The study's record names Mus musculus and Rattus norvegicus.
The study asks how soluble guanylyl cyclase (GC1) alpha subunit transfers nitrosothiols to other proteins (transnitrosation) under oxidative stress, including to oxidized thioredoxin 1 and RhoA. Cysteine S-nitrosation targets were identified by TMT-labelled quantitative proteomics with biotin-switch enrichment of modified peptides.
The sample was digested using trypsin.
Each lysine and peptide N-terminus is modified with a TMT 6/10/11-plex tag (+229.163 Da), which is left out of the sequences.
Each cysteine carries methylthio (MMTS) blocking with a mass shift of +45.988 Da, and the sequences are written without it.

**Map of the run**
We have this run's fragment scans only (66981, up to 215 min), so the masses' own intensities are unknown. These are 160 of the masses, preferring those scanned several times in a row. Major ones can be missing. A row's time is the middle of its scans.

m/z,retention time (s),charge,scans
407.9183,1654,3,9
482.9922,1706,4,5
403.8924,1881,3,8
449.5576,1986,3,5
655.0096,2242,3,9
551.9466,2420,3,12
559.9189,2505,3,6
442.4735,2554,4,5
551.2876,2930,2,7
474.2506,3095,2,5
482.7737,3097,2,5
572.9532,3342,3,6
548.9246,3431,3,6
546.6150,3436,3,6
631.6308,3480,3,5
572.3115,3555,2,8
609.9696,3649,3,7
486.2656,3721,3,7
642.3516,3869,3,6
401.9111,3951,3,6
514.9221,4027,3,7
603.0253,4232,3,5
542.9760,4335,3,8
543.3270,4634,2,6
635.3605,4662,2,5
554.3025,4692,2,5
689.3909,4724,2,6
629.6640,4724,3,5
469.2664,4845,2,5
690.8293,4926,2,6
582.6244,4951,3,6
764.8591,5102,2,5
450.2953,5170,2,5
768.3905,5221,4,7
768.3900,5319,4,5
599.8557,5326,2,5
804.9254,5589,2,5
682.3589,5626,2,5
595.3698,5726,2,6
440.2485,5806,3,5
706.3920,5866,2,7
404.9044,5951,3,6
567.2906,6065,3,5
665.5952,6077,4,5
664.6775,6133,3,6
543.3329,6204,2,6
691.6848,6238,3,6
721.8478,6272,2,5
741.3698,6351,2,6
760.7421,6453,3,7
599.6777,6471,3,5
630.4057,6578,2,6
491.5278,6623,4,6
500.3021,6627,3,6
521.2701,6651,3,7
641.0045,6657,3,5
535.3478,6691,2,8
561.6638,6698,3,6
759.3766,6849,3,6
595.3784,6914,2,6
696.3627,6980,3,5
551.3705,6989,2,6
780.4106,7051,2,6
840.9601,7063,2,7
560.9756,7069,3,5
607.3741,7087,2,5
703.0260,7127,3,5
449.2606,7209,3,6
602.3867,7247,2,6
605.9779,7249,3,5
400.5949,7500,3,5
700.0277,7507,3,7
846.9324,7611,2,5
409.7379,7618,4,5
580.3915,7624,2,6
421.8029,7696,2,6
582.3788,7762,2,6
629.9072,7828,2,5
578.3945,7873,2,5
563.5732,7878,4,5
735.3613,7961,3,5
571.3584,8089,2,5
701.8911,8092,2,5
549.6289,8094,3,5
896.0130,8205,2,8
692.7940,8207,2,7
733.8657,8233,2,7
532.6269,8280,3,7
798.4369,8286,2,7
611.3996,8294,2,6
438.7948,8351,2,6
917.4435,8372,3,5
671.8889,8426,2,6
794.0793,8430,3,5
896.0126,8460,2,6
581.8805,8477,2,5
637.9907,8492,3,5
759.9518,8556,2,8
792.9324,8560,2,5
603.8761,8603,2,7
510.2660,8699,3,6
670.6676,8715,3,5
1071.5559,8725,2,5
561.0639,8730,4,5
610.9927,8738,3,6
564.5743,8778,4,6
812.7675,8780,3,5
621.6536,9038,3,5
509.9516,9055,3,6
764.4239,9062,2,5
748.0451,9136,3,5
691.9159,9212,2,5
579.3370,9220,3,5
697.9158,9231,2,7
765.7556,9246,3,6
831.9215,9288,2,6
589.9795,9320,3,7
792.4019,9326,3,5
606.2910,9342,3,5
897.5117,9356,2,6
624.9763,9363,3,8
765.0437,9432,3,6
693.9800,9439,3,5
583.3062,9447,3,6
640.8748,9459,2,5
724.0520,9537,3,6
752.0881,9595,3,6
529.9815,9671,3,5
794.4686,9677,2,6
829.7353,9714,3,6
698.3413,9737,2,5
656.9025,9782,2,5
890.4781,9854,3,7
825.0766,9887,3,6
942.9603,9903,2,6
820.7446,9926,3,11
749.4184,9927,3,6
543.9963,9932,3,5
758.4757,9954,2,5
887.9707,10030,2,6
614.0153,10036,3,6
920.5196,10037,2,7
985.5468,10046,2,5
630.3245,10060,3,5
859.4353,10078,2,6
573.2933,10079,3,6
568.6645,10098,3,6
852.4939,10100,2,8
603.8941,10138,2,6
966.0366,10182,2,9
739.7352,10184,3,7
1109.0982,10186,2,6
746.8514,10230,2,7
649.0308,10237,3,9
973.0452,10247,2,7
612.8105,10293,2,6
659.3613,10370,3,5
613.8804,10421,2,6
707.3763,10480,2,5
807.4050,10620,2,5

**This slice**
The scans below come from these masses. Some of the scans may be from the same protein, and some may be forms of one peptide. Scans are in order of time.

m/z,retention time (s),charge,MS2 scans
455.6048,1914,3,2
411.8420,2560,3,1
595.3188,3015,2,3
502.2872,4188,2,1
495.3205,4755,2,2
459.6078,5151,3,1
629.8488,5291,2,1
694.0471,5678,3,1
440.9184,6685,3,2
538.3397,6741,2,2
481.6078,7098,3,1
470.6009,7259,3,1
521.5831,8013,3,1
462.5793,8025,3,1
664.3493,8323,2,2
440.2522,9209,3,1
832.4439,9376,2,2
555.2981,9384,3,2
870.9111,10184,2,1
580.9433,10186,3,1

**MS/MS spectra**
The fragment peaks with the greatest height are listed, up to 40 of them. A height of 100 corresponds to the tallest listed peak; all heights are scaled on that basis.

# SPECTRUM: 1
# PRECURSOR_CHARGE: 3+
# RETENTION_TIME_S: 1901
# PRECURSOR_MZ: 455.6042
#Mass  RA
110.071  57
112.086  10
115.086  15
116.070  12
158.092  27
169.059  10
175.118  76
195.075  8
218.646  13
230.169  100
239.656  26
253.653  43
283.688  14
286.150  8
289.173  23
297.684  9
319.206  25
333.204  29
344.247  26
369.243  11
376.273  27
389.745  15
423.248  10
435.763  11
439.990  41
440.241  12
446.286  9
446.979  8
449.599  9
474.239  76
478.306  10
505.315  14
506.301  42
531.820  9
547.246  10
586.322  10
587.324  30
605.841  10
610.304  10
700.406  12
Peptide call: RHAALLGGGQR (99%)
Marked peaks: imm H (110.071); imm R-17 (112.086); y1-17 (158.092); y1 (175.118); cleaved tag (230.169); b2-17^2 (253.653); y2-17 (286.150); b3-17^2 (289.173); b3^2 (297.684); b4^2 (333.204); b5^2 (389.745); b6^2 (446.286); p-18^3 (449.599); y5 (474.239); b2-18 (505.315); b2-17 (506.301); b9^2 (531.820); y6 (587.324); y7 (700.406)

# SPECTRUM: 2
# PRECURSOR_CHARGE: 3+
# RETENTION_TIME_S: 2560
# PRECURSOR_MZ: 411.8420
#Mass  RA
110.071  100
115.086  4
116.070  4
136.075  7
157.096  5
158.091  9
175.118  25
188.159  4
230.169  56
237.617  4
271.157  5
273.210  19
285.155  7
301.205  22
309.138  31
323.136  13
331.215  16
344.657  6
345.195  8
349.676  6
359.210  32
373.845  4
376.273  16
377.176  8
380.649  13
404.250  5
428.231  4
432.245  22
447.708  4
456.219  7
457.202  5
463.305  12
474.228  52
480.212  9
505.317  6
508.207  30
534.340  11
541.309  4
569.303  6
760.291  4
Peptide call: ECHDPSDR (99%)
Marked peaks: imm H (110.071); y1-17 (158.091); y1 (175.118); cleaved tag (230.169); y4^2 (237.617); b3^2 (323.136); a1 (331.215); b1 (359.210); y3 (377.176); b4^2 (380.649); y4-18 (456.219); y4-17 (457.202); y4 (474.228); a2 (480.212); b2 (508.207); b4 (760.291)

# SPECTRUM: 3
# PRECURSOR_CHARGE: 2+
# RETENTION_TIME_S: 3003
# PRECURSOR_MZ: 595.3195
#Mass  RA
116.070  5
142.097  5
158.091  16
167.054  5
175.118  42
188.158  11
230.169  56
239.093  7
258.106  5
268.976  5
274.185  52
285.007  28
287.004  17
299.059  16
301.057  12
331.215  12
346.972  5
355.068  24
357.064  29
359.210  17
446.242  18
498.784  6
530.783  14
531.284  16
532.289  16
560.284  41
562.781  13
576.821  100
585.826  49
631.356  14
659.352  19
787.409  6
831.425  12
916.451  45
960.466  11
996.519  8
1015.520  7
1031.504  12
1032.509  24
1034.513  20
Peptide call: ESNVQEVR (99%)
Marked peaks: y1-17 (158.091); y1 (175.118); cleaved tag (230.169); y2 (274.185); a1 (331.215); b1 (359.210); b2 (446.242); y4 (531.284); a3 (532.289); b3 (560.284); a4 (631.356); b4 (659.352); b5 (787.409); y7 (831.425); b6 (916.451); b7 (1015.520)

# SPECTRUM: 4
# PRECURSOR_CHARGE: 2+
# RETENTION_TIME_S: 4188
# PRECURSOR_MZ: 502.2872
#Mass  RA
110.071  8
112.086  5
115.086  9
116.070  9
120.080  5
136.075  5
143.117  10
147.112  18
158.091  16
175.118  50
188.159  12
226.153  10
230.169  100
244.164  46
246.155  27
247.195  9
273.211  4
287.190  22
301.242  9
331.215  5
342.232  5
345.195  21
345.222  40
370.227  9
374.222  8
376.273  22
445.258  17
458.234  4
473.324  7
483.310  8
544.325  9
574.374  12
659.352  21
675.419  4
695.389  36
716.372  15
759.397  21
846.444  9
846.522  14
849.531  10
Peptide call: GSAVDGLR (99%)
Marked peaks: imm R-17 (112.086); y1-17 (158.091); y1 (175.118); cleaved tag (230.169); b1 (287.190); y3 (345.222); b2 (374.222); b3 (445.258); b4 (544.325); b5 (659.352); b6 (716.372)

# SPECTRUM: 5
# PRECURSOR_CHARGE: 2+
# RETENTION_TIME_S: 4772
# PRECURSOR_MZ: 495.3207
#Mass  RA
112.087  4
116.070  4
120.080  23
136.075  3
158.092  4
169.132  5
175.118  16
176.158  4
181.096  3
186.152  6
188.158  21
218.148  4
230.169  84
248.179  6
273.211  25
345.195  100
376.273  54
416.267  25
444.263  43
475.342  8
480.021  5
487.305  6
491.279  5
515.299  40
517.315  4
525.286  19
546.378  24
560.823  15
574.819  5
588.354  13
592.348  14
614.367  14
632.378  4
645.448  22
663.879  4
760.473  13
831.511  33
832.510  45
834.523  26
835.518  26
Peptide call: not identified

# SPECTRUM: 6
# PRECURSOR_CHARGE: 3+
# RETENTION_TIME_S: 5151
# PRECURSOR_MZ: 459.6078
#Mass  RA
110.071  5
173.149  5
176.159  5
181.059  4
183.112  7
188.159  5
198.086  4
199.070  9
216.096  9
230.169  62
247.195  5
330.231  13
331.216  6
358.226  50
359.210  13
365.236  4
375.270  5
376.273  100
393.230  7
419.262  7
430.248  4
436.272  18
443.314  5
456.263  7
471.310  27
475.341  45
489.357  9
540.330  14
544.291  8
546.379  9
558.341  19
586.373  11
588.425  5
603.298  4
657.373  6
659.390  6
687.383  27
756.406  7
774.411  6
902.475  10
Peptide call: QLSESQVK (99%)
Marked peaks: int SQ-18 (198.086); int SQ (216.096); cleaved tag (230.169); a1 (330.231); b1 (358.226); y1 (376.273); a2 (443.314); b2 (471.310); y2 (475.341); b3-18 (540.330); b3 (558.341); y3-17 (586.373); a4 (659.390); b4 (687.383); b5-18 (756.406); b5 (774.411); b6 (902.475)

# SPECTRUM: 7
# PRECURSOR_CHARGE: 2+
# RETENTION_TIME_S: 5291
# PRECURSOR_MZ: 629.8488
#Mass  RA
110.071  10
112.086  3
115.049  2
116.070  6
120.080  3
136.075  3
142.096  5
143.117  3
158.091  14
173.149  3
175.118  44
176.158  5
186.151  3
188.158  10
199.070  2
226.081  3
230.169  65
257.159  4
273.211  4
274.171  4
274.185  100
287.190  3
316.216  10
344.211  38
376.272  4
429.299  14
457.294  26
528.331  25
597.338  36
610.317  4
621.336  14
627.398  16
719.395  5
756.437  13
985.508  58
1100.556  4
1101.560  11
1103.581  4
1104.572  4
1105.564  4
Peptide call: NIAVENDVR (99%)
Marked peaks: imm R-17 (112.086); y1-17 (158.091); y1 (175.118); cleaved tag (230.169); y2-17 (257.159); y2 (274.185); a1 (316.216); b1 (344.211); a2 (429.299); b2 (457.294); b3 (528.331); p-17^2 (621.336); b4 (627.398); b5 (756.437); b7 (985.508)

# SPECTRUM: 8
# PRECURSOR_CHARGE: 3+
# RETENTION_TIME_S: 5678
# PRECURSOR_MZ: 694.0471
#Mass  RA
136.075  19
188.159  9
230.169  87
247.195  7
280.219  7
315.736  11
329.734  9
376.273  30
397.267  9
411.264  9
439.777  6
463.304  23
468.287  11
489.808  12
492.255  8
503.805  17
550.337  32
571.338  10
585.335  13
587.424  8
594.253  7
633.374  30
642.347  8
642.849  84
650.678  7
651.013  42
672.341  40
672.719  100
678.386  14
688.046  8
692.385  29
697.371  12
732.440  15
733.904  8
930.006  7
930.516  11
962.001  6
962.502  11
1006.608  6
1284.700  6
Peptide call: KAYGGAYDVM[Oxidation]SSK (99%)
Marked peaks: imm Y (136.075); cleaved tag (230.169); b2^2 (329.734); y1 (376.273); b3^2 (411.264); b4^2 (439.777); y2 (463.304); b5^2 (468.287); b6^2 (503.805); y3 (550.337); b7^2 (585.335); b1 (587.424); y4-64 (633.374); b8^2 (642.849); p-18^3 (688.046); b9^2 (692.385); y4 (697.371); y5-64 (732.440); b6 (1006.608); b8 (1284.700)

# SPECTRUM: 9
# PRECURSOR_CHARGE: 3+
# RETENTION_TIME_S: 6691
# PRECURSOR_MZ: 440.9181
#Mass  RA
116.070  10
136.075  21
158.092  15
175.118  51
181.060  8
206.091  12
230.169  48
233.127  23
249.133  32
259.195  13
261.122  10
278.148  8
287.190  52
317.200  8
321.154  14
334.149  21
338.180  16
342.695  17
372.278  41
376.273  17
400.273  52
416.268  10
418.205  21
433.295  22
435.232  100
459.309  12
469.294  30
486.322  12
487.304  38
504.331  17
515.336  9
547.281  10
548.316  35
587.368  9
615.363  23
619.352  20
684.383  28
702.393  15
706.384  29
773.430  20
Peptide call: GLSQSALPYR (99%)
Marked peaks: imm Y (136.075); y1-17 (158.092); y1 (175.118); cleaved tag (230.169); int PY-28 (233.127); a1 (259.195); int PY (261.122); b1 (287.190); y2-17 (321.154); y2 (338.180); a2 (372.278); b2 (400.273); y3-17 (418.205); y3 (435.232); a3 (459.309); b3-18 (469.294); b3 (487.304); y4 (548.316); a4 (587.368); b4 (615.363); y5 (619.352); b5-18 (684.383); b5 (702.393); y6 (706.384); b6 (773.430)

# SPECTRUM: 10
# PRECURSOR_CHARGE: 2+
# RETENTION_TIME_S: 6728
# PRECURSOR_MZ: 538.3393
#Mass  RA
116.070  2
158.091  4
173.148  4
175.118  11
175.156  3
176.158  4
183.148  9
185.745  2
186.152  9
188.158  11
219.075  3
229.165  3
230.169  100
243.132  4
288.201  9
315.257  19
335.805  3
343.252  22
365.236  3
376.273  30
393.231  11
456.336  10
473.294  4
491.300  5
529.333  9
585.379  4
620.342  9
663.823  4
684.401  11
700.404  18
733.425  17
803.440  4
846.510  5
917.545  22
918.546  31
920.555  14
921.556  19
Peptide call: no reliable match

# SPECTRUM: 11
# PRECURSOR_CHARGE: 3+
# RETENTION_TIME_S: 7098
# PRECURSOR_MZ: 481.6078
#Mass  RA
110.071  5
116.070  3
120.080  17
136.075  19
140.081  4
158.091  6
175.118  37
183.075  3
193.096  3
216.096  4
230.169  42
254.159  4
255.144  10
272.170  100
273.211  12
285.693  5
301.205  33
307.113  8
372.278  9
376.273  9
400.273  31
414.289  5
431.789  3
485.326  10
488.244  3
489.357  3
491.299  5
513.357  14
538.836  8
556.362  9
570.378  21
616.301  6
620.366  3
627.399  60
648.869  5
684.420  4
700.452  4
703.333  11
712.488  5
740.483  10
Peptide call: AVLGGLSQTDPR (99%)
Marked peaks: y1-17 (158.091); y1 (175.118); int SQ (216.096); cleaved tag (230.169); y2-18 (254.159); y2-17 (255.144); y2 (272.170); a1 (273.211); b1 (301.205); a2 (372.278); b2 (400.273); y4 (488.244); b3 (513.357); b4 (570.378); y5 (616.301); b5 (627.399); y6 (703.333); a6 (712.488); b6 (740.483)

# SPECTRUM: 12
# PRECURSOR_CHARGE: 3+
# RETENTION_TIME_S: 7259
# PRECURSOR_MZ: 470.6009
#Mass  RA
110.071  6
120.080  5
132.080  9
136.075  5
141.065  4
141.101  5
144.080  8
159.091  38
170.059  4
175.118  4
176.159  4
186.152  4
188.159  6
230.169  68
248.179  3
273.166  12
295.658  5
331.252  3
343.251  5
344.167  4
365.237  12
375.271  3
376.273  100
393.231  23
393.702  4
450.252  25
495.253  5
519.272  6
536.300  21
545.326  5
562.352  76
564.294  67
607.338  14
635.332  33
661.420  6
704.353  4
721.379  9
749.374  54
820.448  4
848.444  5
Peptide call: YGNANVWK (99%)
Marked peaks: imm Y (136.075); imm W (159.091); cleaved tag (230.169); y2-17^2 (273.166); a1 (365.237); y1 (376.273); b1 (393.231); b2 (450.252); a3 (536.300); y2-17 (545.326); y2 (562.352); b3 (564.294); a4 (607.338); b4 (635.332); y3 (661.420); a5 (721.379); b5 (749.374); a6 (820.448); b6 (848.444)

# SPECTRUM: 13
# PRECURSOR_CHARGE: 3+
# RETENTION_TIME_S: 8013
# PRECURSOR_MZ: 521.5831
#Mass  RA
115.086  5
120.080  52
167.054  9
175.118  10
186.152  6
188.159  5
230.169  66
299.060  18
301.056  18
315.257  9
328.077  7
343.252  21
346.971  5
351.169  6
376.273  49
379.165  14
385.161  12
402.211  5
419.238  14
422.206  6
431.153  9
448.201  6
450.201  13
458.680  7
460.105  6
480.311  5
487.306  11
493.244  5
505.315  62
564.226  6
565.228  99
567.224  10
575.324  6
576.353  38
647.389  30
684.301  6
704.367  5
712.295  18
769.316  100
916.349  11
Peptide call: CADFGM[Oxidation]AAEK (99%)
Marked peaks: imm F (120.080); cleaved tag (230.169); a1 (351.169); y1 (376.273); b1 (379.165); a2 (422.206); b2 (450.201); y2-18 (487.306); y2 (505.315); b3 (565.228); y3 (576.353); y4 (647.389); a4 (684.301); b4 (712.295); b5 (769.316); b6 (916.349)

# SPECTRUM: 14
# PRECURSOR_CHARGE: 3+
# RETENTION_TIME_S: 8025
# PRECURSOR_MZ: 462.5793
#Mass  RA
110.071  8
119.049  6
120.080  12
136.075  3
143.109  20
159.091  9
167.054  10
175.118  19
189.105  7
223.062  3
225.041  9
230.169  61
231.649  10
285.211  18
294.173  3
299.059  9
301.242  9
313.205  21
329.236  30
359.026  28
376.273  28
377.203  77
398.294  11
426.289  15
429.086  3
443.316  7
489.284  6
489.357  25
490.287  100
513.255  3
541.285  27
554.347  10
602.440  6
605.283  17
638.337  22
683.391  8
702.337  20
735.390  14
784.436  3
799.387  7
Peptide call: M[Oxidation]LPPPPM[Oxidation]WR (99%)
Marked peaks: imm W (159.091); y1 (175.118); cleaved tag (230.169); b1 (377.203); b2-64 (426.289); b2 (490.287); y4-64 (541.285); y4 (605.283); y5-64 (638.337); y5 (702.337); y6-64 (735.390); y6 (799.387)

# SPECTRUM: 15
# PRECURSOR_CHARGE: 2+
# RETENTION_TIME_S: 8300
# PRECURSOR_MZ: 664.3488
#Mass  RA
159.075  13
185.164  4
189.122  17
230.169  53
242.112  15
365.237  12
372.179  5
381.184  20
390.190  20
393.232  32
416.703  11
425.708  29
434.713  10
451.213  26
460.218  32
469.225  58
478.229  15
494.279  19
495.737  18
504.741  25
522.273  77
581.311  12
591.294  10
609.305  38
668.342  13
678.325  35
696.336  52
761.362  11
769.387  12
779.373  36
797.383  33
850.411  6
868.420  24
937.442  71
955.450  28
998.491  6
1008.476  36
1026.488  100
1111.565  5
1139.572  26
Peptide call: YESSTASALVA (99%)
Marked peaks: int AS (159.075); y2 (189.122); cleaved tag (230.169); a1 (365.237); b1 (393.232); a2 (494.279); b2 (522.273); a3 (581.311); b3-18 (591.294); b3 (609.305); a4 (668.342); b4-18 (678.325); b4 (696.336); a5 (769.387); b5-18 (779.373); b5 (797.383); b6-18 (850.411); b6 (868.420); b7-18 (937.442); b7 (955.450); a8 (998.491); b8-18 (1008.476); b8 (1026.488); b9 (1139.572)

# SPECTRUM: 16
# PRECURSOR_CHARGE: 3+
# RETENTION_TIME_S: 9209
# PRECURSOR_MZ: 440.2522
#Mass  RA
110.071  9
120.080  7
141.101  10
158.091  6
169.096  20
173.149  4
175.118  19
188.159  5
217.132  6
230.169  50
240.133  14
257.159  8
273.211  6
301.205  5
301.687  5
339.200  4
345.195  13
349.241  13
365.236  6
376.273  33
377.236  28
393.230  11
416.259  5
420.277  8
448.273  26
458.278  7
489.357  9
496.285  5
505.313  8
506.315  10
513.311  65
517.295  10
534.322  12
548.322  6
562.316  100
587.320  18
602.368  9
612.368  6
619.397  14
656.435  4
Peptide call: FANPFPAAVR (99%)
Marked peaks: imm F (120.080); int PA-28 (141.101); y1-17 (158.091); int PA (169.096); y1 (175.118); cleaved tag (230.169); int PAA (240.133); y5^2 (257.159); int PAAV (339.200); a1 (349.241); b1 (377.236); y4 (416.259); a2 (420.277); b2 (448.273); y5-17 (496.285); y5 (513.311); a3 (534.322); b3 (562.316)

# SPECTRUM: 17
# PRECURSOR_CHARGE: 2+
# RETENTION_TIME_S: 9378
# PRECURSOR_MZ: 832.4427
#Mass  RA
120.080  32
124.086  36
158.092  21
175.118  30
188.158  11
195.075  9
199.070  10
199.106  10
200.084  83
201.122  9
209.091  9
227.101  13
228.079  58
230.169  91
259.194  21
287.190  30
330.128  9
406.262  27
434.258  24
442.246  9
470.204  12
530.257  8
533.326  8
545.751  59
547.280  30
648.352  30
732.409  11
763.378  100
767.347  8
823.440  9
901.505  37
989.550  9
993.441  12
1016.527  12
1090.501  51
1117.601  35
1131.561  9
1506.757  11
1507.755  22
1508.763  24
Peptide call: GFVDDIIQPSSTR (99%)
Marked peaks: imm F (120.080); y1-17 (158.092); y1 (175.118); cleaved tag (230.169); a1 (259.194); b1 (287.190); int VDD (330.128); a2 (406.262); b2 (434.258); y5-17 (530.257); b3 (533.326); y5 (547.280); b4 (648.352); b5 (763.378); p-18^2 (823.440); y8 (901.505); b7 (989.550); y9 (1016.527); b8 (1117.601); y10 (1131.561)

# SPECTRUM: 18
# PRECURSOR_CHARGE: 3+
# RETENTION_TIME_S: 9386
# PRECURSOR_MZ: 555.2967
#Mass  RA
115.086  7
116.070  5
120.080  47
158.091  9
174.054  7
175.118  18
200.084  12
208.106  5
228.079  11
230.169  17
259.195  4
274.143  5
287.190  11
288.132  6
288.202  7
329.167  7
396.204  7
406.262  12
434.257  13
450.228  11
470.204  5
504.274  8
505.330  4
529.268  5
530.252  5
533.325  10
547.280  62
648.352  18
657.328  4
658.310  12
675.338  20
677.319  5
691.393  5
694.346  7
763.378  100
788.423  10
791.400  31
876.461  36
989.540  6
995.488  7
Same neutral mass as scan 17, at another charge and at about the same time. Shared peaks include that scan's b1, b2, b3, b4, b5, b7, y1 and y5.
Peptide call: GFVDDIIQPSSTR (99%)
Marked peaks: imm F (120.080); y1-17 (158.091); y1 (175.118); cleaved tag (230.169); a1 (259.195); y5^2 (274.143); b1 (287.190); y6-18^2 (329.167); a2 (406.262); b2 (434.257); y4 (450.228); a3 (505.330); y5-18 (529.268); y5-17 (530.252); b3 (533.325); y5 (547.280); b4 (648.352); y6-18 (657.328); y6-17 (658.310); y6 (675.338); b5 (763.378); y7 (788.423); b6 (876.461); b7 (989.540)

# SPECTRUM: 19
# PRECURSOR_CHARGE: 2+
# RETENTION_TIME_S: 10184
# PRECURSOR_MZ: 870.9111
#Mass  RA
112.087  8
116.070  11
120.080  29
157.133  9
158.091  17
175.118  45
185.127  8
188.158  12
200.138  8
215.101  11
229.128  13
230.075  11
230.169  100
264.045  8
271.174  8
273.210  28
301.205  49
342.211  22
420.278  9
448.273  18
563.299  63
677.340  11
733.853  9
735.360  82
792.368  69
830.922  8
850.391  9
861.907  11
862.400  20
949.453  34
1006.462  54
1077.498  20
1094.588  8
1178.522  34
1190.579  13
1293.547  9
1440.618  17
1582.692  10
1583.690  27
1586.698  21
Peptide call: AFDNDVDALCNLR (99%)
Marked peaks: imm R-17 (112.087); imm F (120.080); int AL-28 (157.133); y1-17 (158.091); y1 (175.118); int AL (185.127); int DV (215.101); int DN (230.075); cleaved tag (230.169); int CN (264.045); y2-17 (271.174); a1 (273.210); b1 (301.205); a2 (420.278); b2 (448.273); b3 (563.299); b4 (677.340); y6 (735.360); b5 (792.368); y7 (850.391); p-18^2 (861.907); p-17^2 (862.400); y8 (949.453); b7 (1006.462); b8 (1077.498); y10 (1178.522); b9 (1190.579); y11 (1293.547); y12 (1440.618)

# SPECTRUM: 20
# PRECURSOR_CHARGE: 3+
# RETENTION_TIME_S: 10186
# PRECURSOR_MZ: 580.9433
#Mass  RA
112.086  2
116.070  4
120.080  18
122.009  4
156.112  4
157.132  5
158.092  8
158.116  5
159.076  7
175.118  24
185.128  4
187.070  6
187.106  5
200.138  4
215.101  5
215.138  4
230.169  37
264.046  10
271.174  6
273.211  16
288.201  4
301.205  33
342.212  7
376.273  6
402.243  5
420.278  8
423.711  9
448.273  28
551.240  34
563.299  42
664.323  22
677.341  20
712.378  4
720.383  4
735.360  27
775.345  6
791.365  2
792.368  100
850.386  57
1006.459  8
Same neutral mass as scan 19, at another charge and at about the same time. The peaks in common include that scan's b2, b3, b4, b5, b7, y1, y6 and y7.
Peptide call: AFDNDVDALCNLR (99%)
Marked peaks: imm R-17 (112.086); imm F (120.080); int AL-28 (157.132); y1-17 (158.092); int DA-28 (159.076); y1 (175.118); int AL (185.128); int DA (187.070); int DV-28 (187.106); int DV (215.101); cleaved tag (230.169); int CN (264.046); y2-17 (271.174); a1 (273.211); y2 (288.201); b1 (301.205); y3 (402.243); a2 (420.278); b2 (448.273); y4 (551.240); b3 (563.299); y5 (664.323); b4 (677.341); y6 (735.360); b5-17 (775.345); b5 (792.368); y7 (850.386); b7 (1006.459)

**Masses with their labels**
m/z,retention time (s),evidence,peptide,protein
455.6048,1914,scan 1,RHAALLGGGQR,Pccb
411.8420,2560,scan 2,ECHDPSDR,Pccb
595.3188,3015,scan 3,ESNVQEVR,Ppp2ca (or a close relative)
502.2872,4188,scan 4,GSAVDGLR,Ashwin (Q5RJT0)
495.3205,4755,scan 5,unknown,-
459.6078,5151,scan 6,QLSESQVK,Ppp2ca
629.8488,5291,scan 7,NIAVENDVR,Ashwin (Q5RJT0)
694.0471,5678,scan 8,KAYGGAYDVM[Oxidation]SSK,Pccb
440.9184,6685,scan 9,GLSQSALPYR,Rps13
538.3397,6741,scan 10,unknown,-
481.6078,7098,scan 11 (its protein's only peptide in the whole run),AVLGGLSQTDPR,Pptc7 (rests on one peptide)
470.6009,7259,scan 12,YGNANVWK,Ppp2ca (or a close relative)
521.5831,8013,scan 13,CADFGM[Oxidation]AAEK,Pccb
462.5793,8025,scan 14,M[Oxidation]LPPPPM[Oxidation]WR,Rnps1
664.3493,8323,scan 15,YESSTASALVA,Rps13
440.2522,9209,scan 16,FANPFPAAVR,Pccb
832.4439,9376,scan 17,GFVDDIIQPSSTR,Pccb
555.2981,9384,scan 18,GFVDDIIQPSSTR,Pccb
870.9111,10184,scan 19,AFDNDVDALCNLR,Pccb
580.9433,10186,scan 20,AFDNDVDALCNLR,Pccb

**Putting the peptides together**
- Scans 1, 2, 8, 13, 16, 17, 18, 19 and 20: 7 peptides of Propionyl-CoA carboxylase beta chain, mitochondrial (Pccb, P07633, Rattus norvegicus). These scans cover residues 45-55, 92-101, 262-274, 292-299, 435-447 and 492-514 of its 541 residues.
- Scans 3, 6 and 12: 3 peptides of Serine/threonine-protein phosphatase 2A catalytic subunit alpha isoform (Ppp2ca, P63331, Rattus norvegicus). These scans cover residues 22-29, 42-49 and 137-144 of its 309 residues. 2 of the peptides could also come from a close relative.
- Scans 4 and 7: 2 peptides of Ashwin (Q5RJT0, Rattus norvegicus). These scans cover residues 35-43 and 90-97 of its 232 residues.
- Scans 9 and 15: 2 peptides of Small ribosomal subunit protein uS15 (Rps13, P62278, Rattus norvegicus). These scans cover residues 10-19 and 141-151 of its 151 residues.